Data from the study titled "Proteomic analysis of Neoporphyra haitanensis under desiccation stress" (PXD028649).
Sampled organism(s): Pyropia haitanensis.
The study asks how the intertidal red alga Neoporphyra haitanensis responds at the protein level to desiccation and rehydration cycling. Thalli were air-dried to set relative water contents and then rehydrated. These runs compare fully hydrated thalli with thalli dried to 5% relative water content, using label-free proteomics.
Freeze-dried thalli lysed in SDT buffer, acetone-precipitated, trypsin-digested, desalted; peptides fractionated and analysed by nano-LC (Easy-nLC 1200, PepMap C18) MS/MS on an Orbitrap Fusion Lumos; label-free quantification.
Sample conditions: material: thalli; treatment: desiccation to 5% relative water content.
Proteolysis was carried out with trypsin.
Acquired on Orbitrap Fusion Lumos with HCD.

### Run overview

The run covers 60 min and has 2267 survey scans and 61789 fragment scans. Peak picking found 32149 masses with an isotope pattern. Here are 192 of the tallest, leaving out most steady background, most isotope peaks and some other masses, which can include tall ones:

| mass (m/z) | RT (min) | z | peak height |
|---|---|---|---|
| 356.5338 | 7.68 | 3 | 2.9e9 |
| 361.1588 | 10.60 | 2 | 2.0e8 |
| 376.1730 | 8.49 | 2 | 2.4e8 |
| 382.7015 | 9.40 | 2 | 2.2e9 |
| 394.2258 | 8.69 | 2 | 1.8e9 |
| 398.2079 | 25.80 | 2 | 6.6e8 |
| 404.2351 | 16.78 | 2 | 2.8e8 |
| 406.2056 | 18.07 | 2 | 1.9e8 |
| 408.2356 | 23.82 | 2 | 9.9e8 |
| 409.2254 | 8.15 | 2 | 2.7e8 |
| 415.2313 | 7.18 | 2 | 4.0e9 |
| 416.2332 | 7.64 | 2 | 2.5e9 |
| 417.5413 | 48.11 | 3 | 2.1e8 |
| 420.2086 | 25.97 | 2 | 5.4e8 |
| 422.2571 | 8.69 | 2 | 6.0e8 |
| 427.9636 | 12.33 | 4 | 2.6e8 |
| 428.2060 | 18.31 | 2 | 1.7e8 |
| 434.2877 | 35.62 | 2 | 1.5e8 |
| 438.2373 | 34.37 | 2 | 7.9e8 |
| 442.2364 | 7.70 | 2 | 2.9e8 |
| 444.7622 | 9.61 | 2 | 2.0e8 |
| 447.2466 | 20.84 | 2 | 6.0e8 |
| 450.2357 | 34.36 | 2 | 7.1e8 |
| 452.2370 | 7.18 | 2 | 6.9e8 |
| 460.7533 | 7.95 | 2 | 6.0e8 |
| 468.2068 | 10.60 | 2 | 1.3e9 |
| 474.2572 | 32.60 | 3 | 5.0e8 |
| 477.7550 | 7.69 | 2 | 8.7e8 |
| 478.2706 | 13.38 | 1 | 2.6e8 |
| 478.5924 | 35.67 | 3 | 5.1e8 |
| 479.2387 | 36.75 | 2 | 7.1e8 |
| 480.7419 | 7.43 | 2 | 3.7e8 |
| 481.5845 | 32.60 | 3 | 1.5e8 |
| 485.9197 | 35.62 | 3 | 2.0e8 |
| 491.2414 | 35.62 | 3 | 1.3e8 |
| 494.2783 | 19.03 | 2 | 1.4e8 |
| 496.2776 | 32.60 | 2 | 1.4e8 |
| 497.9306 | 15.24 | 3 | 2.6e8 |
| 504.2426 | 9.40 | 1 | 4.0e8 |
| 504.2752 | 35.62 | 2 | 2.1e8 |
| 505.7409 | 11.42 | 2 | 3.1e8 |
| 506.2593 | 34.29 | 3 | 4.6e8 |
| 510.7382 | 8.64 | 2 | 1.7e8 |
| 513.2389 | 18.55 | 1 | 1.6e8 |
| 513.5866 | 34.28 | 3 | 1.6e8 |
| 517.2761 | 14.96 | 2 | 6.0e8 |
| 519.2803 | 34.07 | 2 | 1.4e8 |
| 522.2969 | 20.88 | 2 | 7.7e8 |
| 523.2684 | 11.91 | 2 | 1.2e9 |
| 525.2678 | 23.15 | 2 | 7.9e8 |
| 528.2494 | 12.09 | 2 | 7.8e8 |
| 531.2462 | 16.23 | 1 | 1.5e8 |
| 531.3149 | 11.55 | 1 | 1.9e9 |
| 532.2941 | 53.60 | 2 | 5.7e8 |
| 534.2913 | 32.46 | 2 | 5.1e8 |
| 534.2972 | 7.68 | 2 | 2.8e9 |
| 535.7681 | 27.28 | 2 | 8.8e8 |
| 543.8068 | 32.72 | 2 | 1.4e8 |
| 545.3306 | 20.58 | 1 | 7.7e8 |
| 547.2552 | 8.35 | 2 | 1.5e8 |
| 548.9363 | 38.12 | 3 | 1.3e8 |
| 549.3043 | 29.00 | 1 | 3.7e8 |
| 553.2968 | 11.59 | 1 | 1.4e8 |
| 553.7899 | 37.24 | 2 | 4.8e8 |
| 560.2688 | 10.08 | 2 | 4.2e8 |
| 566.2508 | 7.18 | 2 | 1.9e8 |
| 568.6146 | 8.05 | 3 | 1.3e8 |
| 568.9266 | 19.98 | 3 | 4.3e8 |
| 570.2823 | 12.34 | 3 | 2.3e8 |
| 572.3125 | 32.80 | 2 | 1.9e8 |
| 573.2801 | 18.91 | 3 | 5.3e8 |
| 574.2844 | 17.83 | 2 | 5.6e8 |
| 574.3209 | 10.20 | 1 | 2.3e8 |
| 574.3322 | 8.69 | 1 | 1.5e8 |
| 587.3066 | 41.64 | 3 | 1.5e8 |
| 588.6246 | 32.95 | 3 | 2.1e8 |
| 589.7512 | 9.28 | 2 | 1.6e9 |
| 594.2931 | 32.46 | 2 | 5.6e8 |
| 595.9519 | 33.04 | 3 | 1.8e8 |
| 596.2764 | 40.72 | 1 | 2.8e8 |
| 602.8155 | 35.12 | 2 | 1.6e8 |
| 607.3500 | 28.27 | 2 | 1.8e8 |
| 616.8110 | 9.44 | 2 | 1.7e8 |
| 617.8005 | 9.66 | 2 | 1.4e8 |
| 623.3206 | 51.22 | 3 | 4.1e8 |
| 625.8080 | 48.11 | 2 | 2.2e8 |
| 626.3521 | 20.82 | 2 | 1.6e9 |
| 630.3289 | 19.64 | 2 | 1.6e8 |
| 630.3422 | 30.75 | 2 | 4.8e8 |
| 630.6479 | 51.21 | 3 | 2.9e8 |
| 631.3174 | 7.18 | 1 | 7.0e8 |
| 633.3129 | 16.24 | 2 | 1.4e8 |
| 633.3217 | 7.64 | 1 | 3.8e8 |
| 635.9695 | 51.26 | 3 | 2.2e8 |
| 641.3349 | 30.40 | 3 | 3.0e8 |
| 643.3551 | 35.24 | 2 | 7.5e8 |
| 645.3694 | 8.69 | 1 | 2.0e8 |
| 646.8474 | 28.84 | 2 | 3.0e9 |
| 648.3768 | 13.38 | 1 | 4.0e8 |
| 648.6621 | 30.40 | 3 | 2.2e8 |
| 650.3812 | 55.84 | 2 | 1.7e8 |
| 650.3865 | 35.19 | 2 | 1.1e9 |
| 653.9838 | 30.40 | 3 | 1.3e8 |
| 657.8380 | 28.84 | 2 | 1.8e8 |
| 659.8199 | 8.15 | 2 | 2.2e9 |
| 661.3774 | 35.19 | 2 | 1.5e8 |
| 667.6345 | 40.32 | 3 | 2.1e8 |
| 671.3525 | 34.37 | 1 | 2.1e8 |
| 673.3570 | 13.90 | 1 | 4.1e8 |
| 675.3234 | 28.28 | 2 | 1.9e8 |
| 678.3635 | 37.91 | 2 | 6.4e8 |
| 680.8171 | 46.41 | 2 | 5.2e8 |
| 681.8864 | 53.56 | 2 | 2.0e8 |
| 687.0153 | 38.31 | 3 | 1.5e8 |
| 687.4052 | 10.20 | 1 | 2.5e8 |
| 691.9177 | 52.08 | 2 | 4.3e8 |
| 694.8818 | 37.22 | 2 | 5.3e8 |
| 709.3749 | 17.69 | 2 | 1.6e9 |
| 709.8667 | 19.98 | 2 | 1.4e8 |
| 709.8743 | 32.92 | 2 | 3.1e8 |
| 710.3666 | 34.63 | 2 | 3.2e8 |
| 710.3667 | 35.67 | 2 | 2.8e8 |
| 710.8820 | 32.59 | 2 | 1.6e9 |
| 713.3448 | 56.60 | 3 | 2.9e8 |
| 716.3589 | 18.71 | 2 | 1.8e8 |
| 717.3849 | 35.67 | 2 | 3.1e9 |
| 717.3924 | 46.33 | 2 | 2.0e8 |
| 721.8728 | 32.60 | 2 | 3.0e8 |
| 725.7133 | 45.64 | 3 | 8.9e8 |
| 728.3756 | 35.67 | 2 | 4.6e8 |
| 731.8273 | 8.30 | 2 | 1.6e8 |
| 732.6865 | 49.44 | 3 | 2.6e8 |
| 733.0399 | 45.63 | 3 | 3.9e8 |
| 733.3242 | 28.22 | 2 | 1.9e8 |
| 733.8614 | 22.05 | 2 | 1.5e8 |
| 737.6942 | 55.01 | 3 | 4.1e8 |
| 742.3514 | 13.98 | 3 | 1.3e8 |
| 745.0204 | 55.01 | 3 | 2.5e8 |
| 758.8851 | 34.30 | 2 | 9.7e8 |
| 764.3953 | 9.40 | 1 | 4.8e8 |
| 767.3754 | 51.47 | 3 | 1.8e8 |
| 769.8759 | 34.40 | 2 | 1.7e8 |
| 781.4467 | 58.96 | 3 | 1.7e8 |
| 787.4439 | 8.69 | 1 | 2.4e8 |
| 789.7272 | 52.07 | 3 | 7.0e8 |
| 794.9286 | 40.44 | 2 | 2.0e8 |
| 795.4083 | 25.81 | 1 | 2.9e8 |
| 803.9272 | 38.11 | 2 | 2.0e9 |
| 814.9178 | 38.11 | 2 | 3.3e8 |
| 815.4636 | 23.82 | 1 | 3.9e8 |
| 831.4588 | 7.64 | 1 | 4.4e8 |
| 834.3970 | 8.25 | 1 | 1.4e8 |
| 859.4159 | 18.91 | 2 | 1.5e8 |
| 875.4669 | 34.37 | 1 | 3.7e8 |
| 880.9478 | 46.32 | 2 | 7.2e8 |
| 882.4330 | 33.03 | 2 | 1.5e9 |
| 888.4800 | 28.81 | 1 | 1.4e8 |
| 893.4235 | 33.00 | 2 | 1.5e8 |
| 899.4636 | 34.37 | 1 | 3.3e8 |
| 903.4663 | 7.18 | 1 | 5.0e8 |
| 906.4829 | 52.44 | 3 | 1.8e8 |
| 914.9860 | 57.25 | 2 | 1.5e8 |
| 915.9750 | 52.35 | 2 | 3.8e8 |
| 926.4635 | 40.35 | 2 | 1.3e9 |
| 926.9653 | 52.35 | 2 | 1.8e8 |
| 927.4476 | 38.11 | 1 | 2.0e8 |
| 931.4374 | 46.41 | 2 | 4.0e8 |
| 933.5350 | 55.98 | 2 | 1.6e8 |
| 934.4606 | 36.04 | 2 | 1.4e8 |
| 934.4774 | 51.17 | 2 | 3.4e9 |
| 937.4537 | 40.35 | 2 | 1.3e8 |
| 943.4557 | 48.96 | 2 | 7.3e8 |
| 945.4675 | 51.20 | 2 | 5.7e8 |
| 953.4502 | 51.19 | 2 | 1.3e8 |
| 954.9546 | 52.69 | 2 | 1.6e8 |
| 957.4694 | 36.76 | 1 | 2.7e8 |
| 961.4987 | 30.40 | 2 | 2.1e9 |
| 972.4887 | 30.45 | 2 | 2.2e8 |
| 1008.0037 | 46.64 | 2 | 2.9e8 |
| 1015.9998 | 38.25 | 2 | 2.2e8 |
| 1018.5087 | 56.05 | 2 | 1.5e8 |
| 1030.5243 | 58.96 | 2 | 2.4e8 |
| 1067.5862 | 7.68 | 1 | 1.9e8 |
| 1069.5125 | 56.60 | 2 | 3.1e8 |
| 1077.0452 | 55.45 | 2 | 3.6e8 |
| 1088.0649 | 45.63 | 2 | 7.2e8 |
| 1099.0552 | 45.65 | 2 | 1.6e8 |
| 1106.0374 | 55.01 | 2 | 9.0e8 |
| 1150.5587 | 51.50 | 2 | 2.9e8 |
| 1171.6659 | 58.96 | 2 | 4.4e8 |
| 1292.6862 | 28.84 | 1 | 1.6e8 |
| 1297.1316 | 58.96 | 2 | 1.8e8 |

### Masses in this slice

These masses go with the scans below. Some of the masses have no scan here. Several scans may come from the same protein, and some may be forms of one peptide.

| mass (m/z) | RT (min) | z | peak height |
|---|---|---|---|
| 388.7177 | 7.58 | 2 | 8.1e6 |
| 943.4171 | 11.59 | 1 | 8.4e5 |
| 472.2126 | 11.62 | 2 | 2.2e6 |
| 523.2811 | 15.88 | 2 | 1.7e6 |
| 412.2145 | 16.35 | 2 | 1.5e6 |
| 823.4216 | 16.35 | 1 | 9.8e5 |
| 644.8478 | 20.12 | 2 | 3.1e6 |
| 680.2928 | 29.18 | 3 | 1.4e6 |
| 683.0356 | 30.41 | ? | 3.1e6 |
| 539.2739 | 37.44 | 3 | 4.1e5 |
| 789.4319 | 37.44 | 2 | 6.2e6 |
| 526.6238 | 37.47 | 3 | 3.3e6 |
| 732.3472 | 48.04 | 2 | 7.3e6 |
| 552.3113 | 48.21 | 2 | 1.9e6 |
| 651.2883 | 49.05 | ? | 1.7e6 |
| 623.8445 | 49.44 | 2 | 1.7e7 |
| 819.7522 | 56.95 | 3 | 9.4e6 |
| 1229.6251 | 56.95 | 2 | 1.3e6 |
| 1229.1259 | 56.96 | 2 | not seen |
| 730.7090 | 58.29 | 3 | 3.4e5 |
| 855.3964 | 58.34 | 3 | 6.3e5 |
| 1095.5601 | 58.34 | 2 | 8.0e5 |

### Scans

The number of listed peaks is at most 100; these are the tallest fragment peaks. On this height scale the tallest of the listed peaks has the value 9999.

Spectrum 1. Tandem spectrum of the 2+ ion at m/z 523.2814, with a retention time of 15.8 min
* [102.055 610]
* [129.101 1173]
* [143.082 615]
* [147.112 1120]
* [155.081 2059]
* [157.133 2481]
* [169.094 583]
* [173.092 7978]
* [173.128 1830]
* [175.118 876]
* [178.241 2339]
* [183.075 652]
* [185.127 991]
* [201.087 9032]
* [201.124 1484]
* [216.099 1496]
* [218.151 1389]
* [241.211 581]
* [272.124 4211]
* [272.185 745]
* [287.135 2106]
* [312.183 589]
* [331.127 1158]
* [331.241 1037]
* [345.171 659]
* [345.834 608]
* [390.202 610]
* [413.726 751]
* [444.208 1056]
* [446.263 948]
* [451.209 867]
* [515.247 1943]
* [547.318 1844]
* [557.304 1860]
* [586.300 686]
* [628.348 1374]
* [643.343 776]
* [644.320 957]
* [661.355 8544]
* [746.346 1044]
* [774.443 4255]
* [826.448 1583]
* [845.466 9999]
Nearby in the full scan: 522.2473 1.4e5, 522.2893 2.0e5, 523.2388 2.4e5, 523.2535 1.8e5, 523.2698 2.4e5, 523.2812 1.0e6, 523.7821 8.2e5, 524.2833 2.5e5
Matched peaks: y1 +K 147.112, y2 +A 218.151, y4 +DI 446.263, y5 +T 547.318, y6 +N 661.355, y7 +I 774.443, y8 +A 845.466, b2 +AE 201.087, b3 +A 272.124, y1-H2O 129.101, y2-NH3 201.124, y6-H2O 643.343, y6-NH3 644.320, b2-H2O 183.075, a2 173.092, internal AI-CO 157.133, internal AI 185.127, internal NT 216.099, internal NTD 331.127, internal INTD 444.208, immonium E 102.055
Suggested sequence: AEAINTDIAK
Posterior probability: 99%
Source protein: Uncharacterized protein (I4F81_010888, A0ACC3CDQ0, Pyropia yezoensis)

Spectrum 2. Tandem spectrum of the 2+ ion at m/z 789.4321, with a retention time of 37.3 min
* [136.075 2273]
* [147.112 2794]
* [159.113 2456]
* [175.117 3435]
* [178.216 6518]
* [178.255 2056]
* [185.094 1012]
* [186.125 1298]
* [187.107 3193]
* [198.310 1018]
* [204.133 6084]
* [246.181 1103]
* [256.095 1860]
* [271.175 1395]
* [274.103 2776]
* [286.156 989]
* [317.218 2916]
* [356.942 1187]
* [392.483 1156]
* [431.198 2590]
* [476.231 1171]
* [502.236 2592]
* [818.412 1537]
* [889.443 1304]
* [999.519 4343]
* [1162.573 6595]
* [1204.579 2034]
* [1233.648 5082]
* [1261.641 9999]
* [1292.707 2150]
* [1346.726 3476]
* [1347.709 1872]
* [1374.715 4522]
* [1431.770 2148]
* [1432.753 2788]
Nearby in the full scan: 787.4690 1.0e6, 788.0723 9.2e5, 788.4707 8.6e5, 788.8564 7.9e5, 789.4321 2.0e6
Matched peaks: y1 +K 147.112, y2 +G 204.133, y3 +I 317.218, y11 1292.707, b2 +SV 187.107, b9 999.519, b10 +Y 1162.573, b11 +V 1261.641, b12 +I 1374.715, b13 +G 1431.770, y2-H2O 186.125, a2 159.113, a11 1233.648, a12 1346.726, immonium Y 136.075
Suggested sequence: SVVAELRDEYVIGK
Posterior probability: 99%
Source protein: Uncharacterized protein (I4F81_001190, A0ACC3BLG3, Pyropia yezoensis)

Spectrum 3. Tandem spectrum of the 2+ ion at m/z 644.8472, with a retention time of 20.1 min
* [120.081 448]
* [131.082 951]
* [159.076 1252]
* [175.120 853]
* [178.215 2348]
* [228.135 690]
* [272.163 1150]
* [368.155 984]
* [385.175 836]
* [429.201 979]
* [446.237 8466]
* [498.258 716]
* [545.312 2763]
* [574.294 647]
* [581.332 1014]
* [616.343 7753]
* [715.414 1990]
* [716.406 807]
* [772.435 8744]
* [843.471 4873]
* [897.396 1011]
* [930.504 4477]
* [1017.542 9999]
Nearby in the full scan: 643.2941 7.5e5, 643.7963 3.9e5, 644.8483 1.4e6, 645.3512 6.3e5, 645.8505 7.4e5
Matched peaks: y1 +R 175.120, y4 +PSS 446.237, y5 +V 545.312, y6 +A 616.343, y7 +V 715.414, y8 +G 772.435, b7 574.294, b10 +VAV 843.471, y4-NH3 429.201, internal SA-CO 131.082, internal SA 159.076, internal AGV 228.135, internal ISA 272.163
Suggested sequence: SSISAAGVAVPSSR
Posterior probability: 90%
Source protein: Uncharacterized protein (I4F81_010888, A0ACC3CDQ0, Pyropia yezoensis)

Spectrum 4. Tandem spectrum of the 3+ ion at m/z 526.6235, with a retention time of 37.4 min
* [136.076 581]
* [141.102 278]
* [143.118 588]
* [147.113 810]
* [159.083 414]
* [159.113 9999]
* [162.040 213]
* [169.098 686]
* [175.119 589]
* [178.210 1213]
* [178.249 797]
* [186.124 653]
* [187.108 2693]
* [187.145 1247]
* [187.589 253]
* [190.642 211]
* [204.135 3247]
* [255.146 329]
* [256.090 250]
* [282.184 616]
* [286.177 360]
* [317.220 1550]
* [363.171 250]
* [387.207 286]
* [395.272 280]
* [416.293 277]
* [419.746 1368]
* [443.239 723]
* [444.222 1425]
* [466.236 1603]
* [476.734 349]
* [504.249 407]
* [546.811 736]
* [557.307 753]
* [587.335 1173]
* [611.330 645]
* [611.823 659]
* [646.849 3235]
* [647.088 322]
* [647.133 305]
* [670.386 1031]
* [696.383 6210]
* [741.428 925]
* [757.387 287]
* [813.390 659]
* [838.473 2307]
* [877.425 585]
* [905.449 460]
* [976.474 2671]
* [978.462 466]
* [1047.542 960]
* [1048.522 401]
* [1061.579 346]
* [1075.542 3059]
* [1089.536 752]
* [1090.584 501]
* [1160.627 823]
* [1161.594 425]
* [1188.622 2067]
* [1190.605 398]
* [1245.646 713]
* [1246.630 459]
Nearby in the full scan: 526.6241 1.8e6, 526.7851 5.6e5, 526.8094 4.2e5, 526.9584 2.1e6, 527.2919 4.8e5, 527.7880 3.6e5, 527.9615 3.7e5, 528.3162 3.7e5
The same neutral mass as scan 2, in a different charge state and at about the same time. Recurring here: scan 2's b2, y1, y2 and y3.
Matched peaks: y1 +K 147.113, y2 +G 204.135, y3 +I 317.220, y3++ 159.113, y4 +V 416.293, y9++ 546.811, y10++ +E 611.330, y11++ +A 646.849, y12++ +V 696.383, b2 +SV 187.108, b3 +V 286.177, y2-H2O 186.124, b2-H2O 169.098, immonium Y 136.076
Suggested sequence: SVVAELRDEYVIGK
Posterior probability: 99%
Source protein: Uncharacterized protein (I4F81_001190, A0ACC3BLG3, Pyropia yezoensis)

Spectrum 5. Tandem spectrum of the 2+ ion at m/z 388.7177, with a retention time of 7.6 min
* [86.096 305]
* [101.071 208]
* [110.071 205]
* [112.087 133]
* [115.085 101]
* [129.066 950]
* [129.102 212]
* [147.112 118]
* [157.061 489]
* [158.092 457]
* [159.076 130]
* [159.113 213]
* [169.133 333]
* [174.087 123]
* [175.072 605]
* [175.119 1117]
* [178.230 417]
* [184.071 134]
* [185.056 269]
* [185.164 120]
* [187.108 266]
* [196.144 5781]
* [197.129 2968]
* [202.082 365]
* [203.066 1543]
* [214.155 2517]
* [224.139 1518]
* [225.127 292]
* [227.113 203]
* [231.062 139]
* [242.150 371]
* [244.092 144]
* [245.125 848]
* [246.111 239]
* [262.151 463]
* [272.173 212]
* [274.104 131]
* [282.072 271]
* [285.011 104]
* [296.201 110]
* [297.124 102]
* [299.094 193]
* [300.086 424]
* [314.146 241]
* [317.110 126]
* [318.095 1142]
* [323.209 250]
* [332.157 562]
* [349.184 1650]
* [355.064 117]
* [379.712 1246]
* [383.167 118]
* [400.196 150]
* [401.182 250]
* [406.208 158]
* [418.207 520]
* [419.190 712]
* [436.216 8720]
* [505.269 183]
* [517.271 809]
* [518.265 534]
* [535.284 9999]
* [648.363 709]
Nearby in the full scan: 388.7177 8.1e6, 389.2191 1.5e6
Matched peaks: y1 +R 175.119, y2 +S 262.151, y3 +S 349.184, y4 +S 436.216, y5 +V 535.284, y6 +I 648.363, b2 +QI 242.150, y1-NH3 158.092, y2-NH3 245.125, y3-NH3 332.157, y4-H2O 418.207, y4-NH3 419.190, y5-H2O 517.271, b2-H2O 224.139, b3-H2O 323.209, a1 101.071, a2 214.155, parent-H2O++ 379.712, internal SS-H2O 157.061, internal VS-CO 159.113, internal SS 175.072, internal VS 187.108, immonium L/I 86.096, immonium R-NH3 112.087
Suggested sequence: QIVSSSR
Posterior probability: 99%
Source protein: Uncharacterized protein (I4F81_001190, A0ACC3BLG3, Pyropia yezoensis)

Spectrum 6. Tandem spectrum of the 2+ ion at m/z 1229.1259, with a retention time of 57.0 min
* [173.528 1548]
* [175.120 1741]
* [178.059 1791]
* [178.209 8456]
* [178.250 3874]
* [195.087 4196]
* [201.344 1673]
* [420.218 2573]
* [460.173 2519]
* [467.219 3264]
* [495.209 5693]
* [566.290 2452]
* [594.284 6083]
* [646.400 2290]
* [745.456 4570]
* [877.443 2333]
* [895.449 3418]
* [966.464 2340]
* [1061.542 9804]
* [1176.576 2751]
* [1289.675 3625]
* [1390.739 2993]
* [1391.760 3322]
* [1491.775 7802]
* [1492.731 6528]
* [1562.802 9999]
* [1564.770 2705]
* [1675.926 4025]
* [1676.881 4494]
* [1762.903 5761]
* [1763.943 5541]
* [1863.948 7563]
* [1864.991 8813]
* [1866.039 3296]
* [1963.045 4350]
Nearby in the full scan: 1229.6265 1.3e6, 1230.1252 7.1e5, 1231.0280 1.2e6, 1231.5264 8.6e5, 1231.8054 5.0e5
Matched peaks: y1 +R 175.120, y4 +SAS 420.218, y6 +LL 646.400, y7 +V 745.456, y10 +NSD 1061.542, y11 +D 1176.576, y12 +L 1289.675, y13 +T 1390.739, y14 +T 1491.775, y15 +A 1562.802, y17 +SL 1762.903, y18 +T 1863.948, y19 +V 1963.045, b2 +GH 195.087, b5 +GGW 495.209, b6 +V 594.284, b9 +TSL 895.449, b10 +A 966.464, b9-H2O 877.443, b15-H2O 1492.731
Suggested sequence: GHGGWVTSLATTLDNSDVLLSASR
Posterior probability: 99%
Source protein: Uncharacterized protein (I4F81_001190, A0ACC3BLG3, Pyropia yezoensis)

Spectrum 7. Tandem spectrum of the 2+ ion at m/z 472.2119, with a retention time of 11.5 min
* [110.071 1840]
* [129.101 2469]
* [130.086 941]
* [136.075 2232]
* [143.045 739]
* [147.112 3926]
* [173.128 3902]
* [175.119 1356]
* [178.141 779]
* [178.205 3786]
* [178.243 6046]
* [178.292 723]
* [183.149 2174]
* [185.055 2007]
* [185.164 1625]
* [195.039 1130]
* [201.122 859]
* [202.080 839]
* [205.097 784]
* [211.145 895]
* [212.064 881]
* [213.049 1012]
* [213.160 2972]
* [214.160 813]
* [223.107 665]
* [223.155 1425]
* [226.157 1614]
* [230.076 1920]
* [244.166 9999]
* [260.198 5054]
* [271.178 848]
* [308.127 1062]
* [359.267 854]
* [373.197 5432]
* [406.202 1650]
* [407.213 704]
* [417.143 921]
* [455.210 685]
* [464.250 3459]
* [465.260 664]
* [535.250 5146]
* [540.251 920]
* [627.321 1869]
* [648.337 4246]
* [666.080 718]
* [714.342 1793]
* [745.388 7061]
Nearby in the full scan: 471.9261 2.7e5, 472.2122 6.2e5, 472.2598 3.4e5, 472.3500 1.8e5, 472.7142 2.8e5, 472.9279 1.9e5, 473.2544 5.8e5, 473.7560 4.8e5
Matched peaks: y1 +K 147.112, y2 +P 244.166, y4 +GY 464.250, y5 +Y 627.321, y6 +S 714.342, b2 +DN 230.076, y1-H2O 129.101, y1-NH3 130.086, y2-H2O 226.157, b2-H2O 212.064, b2-NH3 213.049, a2 202.080, immonium Y 136.075
Suggested sequence: DNSYGYPK
Posterior probability: 99%
Source protein: Uncharacterized protein (I4F81_001190, A0ACC3BLG3, Pyropia yezoensis)

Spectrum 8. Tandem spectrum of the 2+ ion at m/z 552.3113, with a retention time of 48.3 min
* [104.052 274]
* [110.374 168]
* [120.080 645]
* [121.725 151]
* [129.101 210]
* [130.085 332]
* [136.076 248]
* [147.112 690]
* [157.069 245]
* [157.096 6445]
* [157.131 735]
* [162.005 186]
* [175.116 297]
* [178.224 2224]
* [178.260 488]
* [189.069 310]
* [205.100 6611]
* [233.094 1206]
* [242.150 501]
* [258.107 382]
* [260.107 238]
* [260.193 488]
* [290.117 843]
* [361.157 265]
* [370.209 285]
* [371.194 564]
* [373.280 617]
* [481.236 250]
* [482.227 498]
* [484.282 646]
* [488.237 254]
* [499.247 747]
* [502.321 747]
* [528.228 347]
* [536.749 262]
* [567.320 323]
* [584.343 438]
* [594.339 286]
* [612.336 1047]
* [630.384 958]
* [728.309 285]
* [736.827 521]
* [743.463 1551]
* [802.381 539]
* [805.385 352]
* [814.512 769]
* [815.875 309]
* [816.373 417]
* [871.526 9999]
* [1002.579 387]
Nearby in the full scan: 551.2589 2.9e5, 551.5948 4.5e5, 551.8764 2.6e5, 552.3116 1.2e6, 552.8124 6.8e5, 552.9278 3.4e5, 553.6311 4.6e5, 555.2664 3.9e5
Matched peaks: y1 +K 147.112, y2 +L 260.193, y3 +L 373.280, y4 +E 502.321, y5 +Q 630.384, y6 +L 743.463, y7 +A 814.512, y8 +G 871.526, y9 +M 1002.579, b2 +TM 233.094, b3 +G 290.117, b4 +A 361.157, y1-H2O 129.101, y1-NH3 130.085, a2 205.100, internal MG 189.069, internal LQ 242.150, internal QE 258.107, internal MGA 260.107, internal GALQ 370.209, internal LQE 371.194, immonium M 104.052
Suggested sequence: TMGALQELLK
Posterior probability: 99%
Source protein: Uncharacterized protein (I4F81_010888, A0ACC3CDQ0, Pyropia yezoensis)

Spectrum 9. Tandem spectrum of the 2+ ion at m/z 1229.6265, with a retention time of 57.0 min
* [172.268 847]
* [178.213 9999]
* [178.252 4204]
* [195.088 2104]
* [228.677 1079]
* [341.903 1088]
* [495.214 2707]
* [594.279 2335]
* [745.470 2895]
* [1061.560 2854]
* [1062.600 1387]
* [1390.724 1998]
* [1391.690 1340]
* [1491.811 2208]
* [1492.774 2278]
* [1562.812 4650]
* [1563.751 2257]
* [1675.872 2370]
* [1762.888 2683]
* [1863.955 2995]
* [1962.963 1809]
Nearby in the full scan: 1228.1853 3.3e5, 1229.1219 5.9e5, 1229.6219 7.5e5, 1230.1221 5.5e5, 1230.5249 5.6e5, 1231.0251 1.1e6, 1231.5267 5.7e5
Matched peaks: y7 745.470, y10 +NSD 1061.560, y13 +TLD 1390.724, y15 +AT 1562.812, y16 +L 1675.872, y17 +S 1762.888, y18 +T 1863.955, b2 +GH 195.088, b5 +GGW 495.214, b6 +V 594.279
Suggested sequence: GHGGWVTSLATTLDNSDVLLSASR picked at isotope +1
Posterior probability: 90%
Source protein: Uncharacterized protein (I4F81_001190, A0ACC3BLG3, Pyropia yezoensis)

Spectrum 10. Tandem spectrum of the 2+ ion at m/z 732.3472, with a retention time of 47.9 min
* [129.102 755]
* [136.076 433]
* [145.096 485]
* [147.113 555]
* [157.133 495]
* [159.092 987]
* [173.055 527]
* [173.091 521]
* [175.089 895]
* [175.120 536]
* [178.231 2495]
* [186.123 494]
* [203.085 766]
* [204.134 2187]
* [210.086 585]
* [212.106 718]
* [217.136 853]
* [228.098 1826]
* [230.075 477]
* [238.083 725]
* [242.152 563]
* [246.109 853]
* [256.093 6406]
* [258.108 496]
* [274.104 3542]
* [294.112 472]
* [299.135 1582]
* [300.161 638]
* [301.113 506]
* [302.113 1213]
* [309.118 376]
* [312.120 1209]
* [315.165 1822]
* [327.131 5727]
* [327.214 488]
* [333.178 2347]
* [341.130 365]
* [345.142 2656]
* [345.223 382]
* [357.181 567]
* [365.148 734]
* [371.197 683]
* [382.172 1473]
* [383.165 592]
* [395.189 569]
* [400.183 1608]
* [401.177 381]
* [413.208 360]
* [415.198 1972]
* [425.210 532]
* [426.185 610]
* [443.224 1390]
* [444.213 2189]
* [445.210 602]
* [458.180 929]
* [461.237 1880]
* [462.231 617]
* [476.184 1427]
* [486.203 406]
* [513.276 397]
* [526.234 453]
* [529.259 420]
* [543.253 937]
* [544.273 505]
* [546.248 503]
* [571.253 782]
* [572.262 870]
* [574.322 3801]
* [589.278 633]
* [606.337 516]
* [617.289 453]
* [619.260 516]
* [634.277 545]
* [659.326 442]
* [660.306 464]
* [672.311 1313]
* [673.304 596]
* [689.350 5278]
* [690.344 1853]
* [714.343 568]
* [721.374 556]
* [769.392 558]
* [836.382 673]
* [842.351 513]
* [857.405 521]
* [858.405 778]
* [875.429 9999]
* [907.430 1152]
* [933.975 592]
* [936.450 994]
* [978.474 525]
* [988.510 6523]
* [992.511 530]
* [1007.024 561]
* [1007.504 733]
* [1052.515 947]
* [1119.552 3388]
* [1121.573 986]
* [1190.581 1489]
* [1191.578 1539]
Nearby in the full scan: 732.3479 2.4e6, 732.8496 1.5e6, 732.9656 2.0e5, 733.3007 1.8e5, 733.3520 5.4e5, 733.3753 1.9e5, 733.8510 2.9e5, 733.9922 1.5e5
Matched peaks: y1 +K 147.113, y2 +G 204.134, y3 +E 333.178, y4 +Q 461.237, y5 +L 574.322, y6 +D 689.350, y7 +W 875.429, y8 +L 988.510, y9 +M 1119.552, y10 +A 1190.581, b2 +DG 173.055, b3 +T 274.104, b4 +A 345.142, b5 +M 476.184, y1-H2O 129.102, y2-H2O 186.123, y3-H2O 315.165, y4-H2O 443.224, y4-NH3 444.213, y7-NH3 858.405, b3-H2O 256.093, b4-H2O 327.131, b6-H2O 571.253, a3 246.109, internal TA-CO 145.096, internal TA 173.091, internal AM-CO 175.089, internal AM 203.085, internal LQ 242.152, internal QE 258.108, internal WD 302.113, internal LQE 371.197, internal LWD 415.198, immonium W 159.092, y10 isotope 1191.578
Suggested sequence: DGTAMLWDLQEGK
Posterior probability: 99%
Source protein: Uncharacterized protein (I4F81_001190, A0ACC3BLG3, Pyropia yezoensis)

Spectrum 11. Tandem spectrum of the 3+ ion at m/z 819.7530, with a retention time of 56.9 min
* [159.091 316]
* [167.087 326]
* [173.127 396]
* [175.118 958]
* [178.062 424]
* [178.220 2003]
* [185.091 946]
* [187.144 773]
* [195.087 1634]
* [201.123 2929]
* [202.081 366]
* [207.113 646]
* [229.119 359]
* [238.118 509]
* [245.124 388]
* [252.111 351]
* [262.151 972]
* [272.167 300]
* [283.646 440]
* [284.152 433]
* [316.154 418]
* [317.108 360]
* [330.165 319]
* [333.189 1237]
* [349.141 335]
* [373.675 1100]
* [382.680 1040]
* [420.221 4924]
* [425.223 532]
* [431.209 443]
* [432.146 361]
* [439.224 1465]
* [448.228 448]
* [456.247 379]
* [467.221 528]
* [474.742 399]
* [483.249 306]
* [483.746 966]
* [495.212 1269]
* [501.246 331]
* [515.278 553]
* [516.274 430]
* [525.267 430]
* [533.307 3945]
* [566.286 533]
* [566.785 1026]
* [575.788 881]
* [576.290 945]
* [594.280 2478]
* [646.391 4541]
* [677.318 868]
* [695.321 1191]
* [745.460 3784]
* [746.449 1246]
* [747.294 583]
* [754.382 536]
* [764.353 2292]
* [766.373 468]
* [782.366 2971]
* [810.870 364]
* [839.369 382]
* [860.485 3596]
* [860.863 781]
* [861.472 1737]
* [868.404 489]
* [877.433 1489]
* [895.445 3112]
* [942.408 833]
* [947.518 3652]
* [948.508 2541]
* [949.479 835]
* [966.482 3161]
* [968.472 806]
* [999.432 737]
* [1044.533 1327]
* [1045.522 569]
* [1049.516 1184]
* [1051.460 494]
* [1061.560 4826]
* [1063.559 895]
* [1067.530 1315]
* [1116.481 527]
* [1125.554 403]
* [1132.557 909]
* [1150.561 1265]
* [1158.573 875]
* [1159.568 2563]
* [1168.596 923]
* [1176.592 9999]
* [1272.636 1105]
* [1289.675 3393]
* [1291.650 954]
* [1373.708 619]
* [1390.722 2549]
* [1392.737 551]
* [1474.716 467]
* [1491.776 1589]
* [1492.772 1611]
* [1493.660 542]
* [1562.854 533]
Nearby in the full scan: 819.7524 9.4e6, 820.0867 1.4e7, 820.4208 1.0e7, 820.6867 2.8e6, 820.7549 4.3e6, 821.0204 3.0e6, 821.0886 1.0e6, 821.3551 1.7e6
Same neutral mass as scan 6, at another charge and at about the same time. Recurring here: that scan's y4, y6, y7, y10, y11, y12, y13 and y14.
Matched peaks: y1 +R 175.118, y2 +S 262.151, y3 +A 333.189, y4 +S 420.221, y5 +L 533.307, y6 +L 646.391, y7 +V 745.460, y8 +D 860.485, y9 +S 947.518, y10 +N 1061.560, y11 +D 1176.592, y12 +L 1289.675, y13 +T 1390.722, y14 +T 1491.776, b2 +GH 195.087, b3 +G 252.111, b5 +GW 495.212, b6 +V 594.280, b8 +TS 782.366, b9 +L 895.445, b9++ 448.228, b10 +A 966.482, b10++ 483.746, b11 +T 1067.530, y2-NH3 245.124, y5-NH3 516.274, y10-NH3 1044.533, y11-H2O 1158.573, y11-NH3 1159.568, y12-NH3 1272.636, y13-NH3 1373.708, b7-H2O 677.318, b8-H2O 764.353, b8-H2O++ 382.680, b9-H2O 877.433, b9-H2O++ 439.224, b10-H2O++ 474.742, b11-H2O 1049.516, b11-H2O++ 525.267, b12-H2O 1150.561, b12-H2O++ 575.788, a6 566.286, internal VT 201.123, internal NS 202.081, internal LD 229.119, internal DNS 317.108, internal TLD 330.165, immonium W 159.091, b12-H2O++ isotope 576.290, y14 isotope 1492.772
Suggested sequence: GHGGWVTSLATTLDNSDVLLSASR
Posterior probability: 99%
Source protein: Uncharacterized protein (I4F81_001190, A0ACC3BLG3, Pyropia yezoensis)

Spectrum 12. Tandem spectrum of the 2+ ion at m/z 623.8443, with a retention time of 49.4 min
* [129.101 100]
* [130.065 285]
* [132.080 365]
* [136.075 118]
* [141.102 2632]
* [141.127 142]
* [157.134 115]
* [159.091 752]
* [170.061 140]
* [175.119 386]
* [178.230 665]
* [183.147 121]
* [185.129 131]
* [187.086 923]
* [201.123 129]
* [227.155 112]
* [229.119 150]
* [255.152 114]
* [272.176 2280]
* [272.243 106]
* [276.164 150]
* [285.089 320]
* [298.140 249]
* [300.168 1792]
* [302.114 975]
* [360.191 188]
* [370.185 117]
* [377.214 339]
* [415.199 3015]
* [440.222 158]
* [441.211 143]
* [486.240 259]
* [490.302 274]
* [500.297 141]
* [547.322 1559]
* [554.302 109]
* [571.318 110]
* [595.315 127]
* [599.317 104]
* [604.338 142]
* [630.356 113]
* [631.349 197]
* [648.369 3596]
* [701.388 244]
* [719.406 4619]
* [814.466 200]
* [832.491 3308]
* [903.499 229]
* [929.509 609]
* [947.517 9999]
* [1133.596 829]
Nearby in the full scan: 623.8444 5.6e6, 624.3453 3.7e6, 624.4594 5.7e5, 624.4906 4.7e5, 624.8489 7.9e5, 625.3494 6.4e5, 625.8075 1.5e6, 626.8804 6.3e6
Matched peaks: y1 +R 175.119, y2 +T 276.164, y3 +T 377.214, y4 +L 490.302, y5 +G 547.322, y6 +T 648.369, y7 +A 719.406, y8 +L 832.491, y9 +D 947.517, y10 +W 1133.596, b2 +LW 300.168, b3 +D 415.199, b5 +LA 599.317, y3-NH3 360.191, y6-H2O 630.356, y6-NH3 631.349, y7-H2O 701.388, y9-H2O 929.509, a2 272.176, internal LA-CO 157.134, internal LA 185.129, internal DL-CO 201.123, internal DL 229.119, internal WD 302.114, immonium W 159.091
Suggested sequence: LWDLATGLTTR
Posterior probability: 99%
Source protein: Uncharacterized protein (I4F81_001190, A0ACC3BLG3, Pyropia yezoensis)

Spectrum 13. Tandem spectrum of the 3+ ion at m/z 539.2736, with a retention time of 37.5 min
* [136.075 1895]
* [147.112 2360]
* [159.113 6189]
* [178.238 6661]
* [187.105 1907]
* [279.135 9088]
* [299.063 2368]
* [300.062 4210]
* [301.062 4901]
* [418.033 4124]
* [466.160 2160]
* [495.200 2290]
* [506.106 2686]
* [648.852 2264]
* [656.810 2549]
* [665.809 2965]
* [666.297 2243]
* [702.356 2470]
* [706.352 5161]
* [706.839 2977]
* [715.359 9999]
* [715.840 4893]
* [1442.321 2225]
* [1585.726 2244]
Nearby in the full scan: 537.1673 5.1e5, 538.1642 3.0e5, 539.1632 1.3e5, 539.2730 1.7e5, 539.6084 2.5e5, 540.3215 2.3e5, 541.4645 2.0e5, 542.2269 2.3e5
Matched peaks: y1 +K 147.112, y3++ +IG 159.113, y11++ 665.809, y12++ +V 715.359, b2 +SV 187.105, b12++ 706.839, y11-H2O++ 656.810, y12-H2O++ 706.352, immonium Y 136.075
Suggested sequence: SVVAELRDEYVIGK and a calcium ion in place of two protons (+37.947 Da), position not fixed by the fragments
Posterior probability: 40%
Close rivals: something else - 60%
Source protein: Uncharacterized protein (I4F81_001190, A0ACC3BLG3, Pyropia yezoensis), if the peptide is right

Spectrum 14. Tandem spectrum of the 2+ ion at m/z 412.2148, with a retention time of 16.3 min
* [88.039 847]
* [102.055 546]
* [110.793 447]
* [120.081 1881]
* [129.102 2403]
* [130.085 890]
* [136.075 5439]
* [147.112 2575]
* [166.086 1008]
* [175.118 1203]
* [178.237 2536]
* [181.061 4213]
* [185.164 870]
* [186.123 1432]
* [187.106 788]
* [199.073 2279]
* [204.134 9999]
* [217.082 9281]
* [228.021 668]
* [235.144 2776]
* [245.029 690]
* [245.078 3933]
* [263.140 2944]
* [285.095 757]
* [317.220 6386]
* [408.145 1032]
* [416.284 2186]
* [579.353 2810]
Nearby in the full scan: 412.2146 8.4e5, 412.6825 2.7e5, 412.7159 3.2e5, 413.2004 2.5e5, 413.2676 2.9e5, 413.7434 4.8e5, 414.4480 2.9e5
Compared with scan 4, this peptide measures about 754.43 Da lighter. The peaks in common include that scan's y1, y2, y3 and y4.
Matched peaks: y1 +K 147.112, y2 +G 204.134, y3 +I 317.220, y4 +V 416.284, y5 +Y 579.353, b2 +DE 245.078, b3 +Y 408.145, y1-H2O 129.102, y1-NH3 130.085, y2-H2O 186.123, y2-NH3 187.106, a1 88.039, a2 217.082, internal YV-CO 235.144, internal YV 263.140, immonium E 102.055, immonium Y 136.075
Suggested sequence: DEYVIGK
Posterior probability: 99%
Source protein: Uncharacterized protein (I4F81_001190, A0ACC3BLG3, Pyropia yezoensis)

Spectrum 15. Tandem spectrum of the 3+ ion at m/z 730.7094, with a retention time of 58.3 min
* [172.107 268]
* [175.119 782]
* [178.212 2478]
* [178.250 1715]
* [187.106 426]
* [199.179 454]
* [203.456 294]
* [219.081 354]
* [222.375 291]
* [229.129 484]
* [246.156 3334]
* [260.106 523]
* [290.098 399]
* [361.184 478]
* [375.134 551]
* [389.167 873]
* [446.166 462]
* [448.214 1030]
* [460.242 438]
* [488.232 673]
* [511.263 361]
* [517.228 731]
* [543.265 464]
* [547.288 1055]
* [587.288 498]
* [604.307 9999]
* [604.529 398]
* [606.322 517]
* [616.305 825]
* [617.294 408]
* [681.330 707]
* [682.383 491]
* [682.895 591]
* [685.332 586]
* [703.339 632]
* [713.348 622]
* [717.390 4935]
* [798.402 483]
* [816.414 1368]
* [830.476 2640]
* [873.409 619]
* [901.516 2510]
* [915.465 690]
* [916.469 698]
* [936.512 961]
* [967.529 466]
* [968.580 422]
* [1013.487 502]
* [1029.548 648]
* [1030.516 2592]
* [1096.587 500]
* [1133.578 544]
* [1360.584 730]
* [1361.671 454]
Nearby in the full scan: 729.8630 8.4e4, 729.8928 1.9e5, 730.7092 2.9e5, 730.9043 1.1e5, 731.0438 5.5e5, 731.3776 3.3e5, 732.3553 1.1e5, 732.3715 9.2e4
Matched peaks: y1 +R 175.119, y2 +A 246.156, y3 +D 361.184, y4 +S 448.214, y5 +V 547.288, y6 +G 604.307, y7 +L 717.390, y8 +L 830.476, y9 +A 901.516, b2 +VS 187.106, b4 +SD 389.167, b5 +V 488.232, b6 +Q 616.305, b7 +S 703.339, b8 +L 816.414, b9 +V 915.465, b10 +D 1030.516, y2-NH3 229.129, y6-NH3 587.288, b8-H2O 798.402, b10-NH3 1013.487, a5 460.242, internal MQ 260.106, internal SSD 290.098, internal DMQ 375.134, b9 isotope 916.469
Suggested sequence: VSSDVQSLVDMQALLGVSDAR
Posterior probability: 99%
Source protein: Uncharacterized protein (I4F81_010888, A0ACC3CDQ0, Pyropia yezoensis)

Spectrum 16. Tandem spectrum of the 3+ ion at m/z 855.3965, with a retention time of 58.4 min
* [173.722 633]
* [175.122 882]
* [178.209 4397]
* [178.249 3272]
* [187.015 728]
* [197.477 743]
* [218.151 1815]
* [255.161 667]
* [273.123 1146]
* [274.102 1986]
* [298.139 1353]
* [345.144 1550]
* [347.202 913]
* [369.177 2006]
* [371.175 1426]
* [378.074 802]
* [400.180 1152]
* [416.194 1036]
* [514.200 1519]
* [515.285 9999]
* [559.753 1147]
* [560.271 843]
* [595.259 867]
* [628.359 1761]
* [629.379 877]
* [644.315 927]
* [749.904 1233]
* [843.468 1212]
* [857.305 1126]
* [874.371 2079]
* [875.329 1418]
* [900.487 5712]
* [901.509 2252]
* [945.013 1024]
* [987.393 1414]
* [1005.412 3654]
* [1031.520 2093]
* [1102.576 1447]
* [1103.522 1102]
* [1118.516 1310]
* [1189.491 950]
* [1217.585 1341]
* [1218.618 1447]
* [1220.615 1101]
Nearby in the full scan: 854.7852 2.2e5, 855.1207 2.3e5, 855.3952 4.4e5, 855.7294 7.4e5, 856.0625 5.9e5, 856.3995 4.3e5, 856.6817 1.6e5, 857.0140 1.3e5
Matched peaks: y2 +AK 218.151, y5 +PAE 515.285, y6 +L 628.359, y8 +SQ 843.468, y9 +G 900.487, y10 +M 1031.520, y11 +A 1102.576, y12 +D 1217.585, b4 416.194, b6 +DI 644.315, b8 +DD 874.371, b9 +M 1005.412, b10 +L 1118.516, b5-NH3 514.200, b9-H2O 987.393, internal GSQ 273.123, internal ASAD 345.144, internal PAEA 369.177
Suggested sequence: QMGVDIDDMLASADAMGSQLPAEAK
Posterior probability: 99%
Source protein: Uncharacterized protein (I4F81_010888, A0ACC3CDQ0, Pyropia yezoensis)

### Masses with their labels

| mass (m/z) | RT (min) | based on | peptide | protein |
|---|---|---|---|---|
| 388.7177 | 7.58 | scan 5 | QIVSSSR | Uncharacterized protein (A0ACC3BLG3) |
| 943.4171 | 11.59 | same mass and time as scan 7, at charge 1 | DNSYGYPK | Uncharacterized protein (A0ACC3BLG3) |
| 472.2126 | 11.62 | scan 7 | DNSYGYPK | Uncharacterized protein (A0ACC3BLG3) |
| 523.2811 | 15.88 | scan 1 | AEAINTDIAK | Uncharacterized protein (A0ACC3CDQ0) |
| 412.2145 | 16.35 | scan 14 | DEYVIGK | Uncharacterized protein (A0ACC3BLG3) |
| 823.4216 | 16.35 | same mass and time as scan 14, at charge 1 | DEYVIGK | Uncharacterized protein (A0ACC3BLG3) |
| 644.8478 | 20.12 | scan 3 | SSISAAGVAVPSSR | Uncharacterized protein (A0ACC3CDQ0) |
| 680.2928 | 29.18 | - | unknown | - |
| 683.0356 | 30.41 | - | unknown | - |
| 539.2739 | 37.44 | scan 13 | SVVAELRDEYVIGK and a calcium ion in place of two protons (+37.947 Da), position not fixed by the fragments (only a guess) | Uncharacterized protein (A0ACC3BLG3), if the peptide is right |
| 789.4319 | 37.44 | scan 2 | SVVAELRDEYVIGK | Uncharacterized protein (A0ACC3BLG3) |
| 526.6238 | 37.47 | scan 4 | SVVAELRDEYVIGK | Uncharacterized protein (A0ACC3BLG3) |
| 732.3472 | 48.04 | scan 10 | DGTAMLWDLQEGK | Uncharacterized protein (A0ACC3BLG3) |
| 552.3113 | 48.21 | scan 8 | TMGALQELLK | Uncharacterized protein (A0ACC3CDQ0) |
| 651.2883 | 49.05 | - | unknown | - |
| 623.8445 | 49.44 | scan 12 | LWDLATGLTTR | Uncharacterized protein (A0ACC3BLG3) |
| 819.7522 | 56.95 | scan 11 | GHGGWVTSLATTLDNSDVLLSASR | Uncharacterized protein (A0ACC3BLG3) |
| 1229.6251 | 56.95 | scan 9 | GHGGWVTSLATTLDNSDVLLSASR picked at isotope +1 | Uncharacterized protein (A0ACC3BLG3) |
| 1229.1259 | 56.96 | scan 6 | GHGGWVTSLATTLDNSDVLLSASR | Uncharacterized protein (A0ACC3BLG3) |
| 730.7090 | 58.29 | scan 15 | VSSDVQSLVDMQALLGVSDAR | Uncharacterized protein (A0ACC3CDQ0) |
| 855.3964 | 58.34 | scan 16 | QMGVDIDDMLASADAMGSQLPAEAK | Uncharacterized protein (A0ACC3CDQ0) |
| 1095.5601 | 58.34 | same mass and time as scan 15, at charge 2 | VSSDVQSLVDMQALLGVSDAR | Uncharacterized protein (A0ACC3CDQ0) |

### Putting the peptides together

- Scans 1, 3, 8, 15 and 16: 5 peptides of Uncharacterized protein (I4F81_010888, A0ACC3CDQ0, Pyropia yezoensis). These scans cover residues 399-412, 520-550, 612-621 and 639-663 of its 677 residues.
- Scans 2, 4, 5, 6, 7, 9, 10, 11, 12 and 14: 7 peptides of Uncharacterized protein (I4F81_001190, A0ACC3BLG3, Pyropia yezoensis). These scans cover residues 13-36, 51-58, 91-101, 121-127, 215-227 and 267-280 of its 343 residues. Scan 13 may belong here too.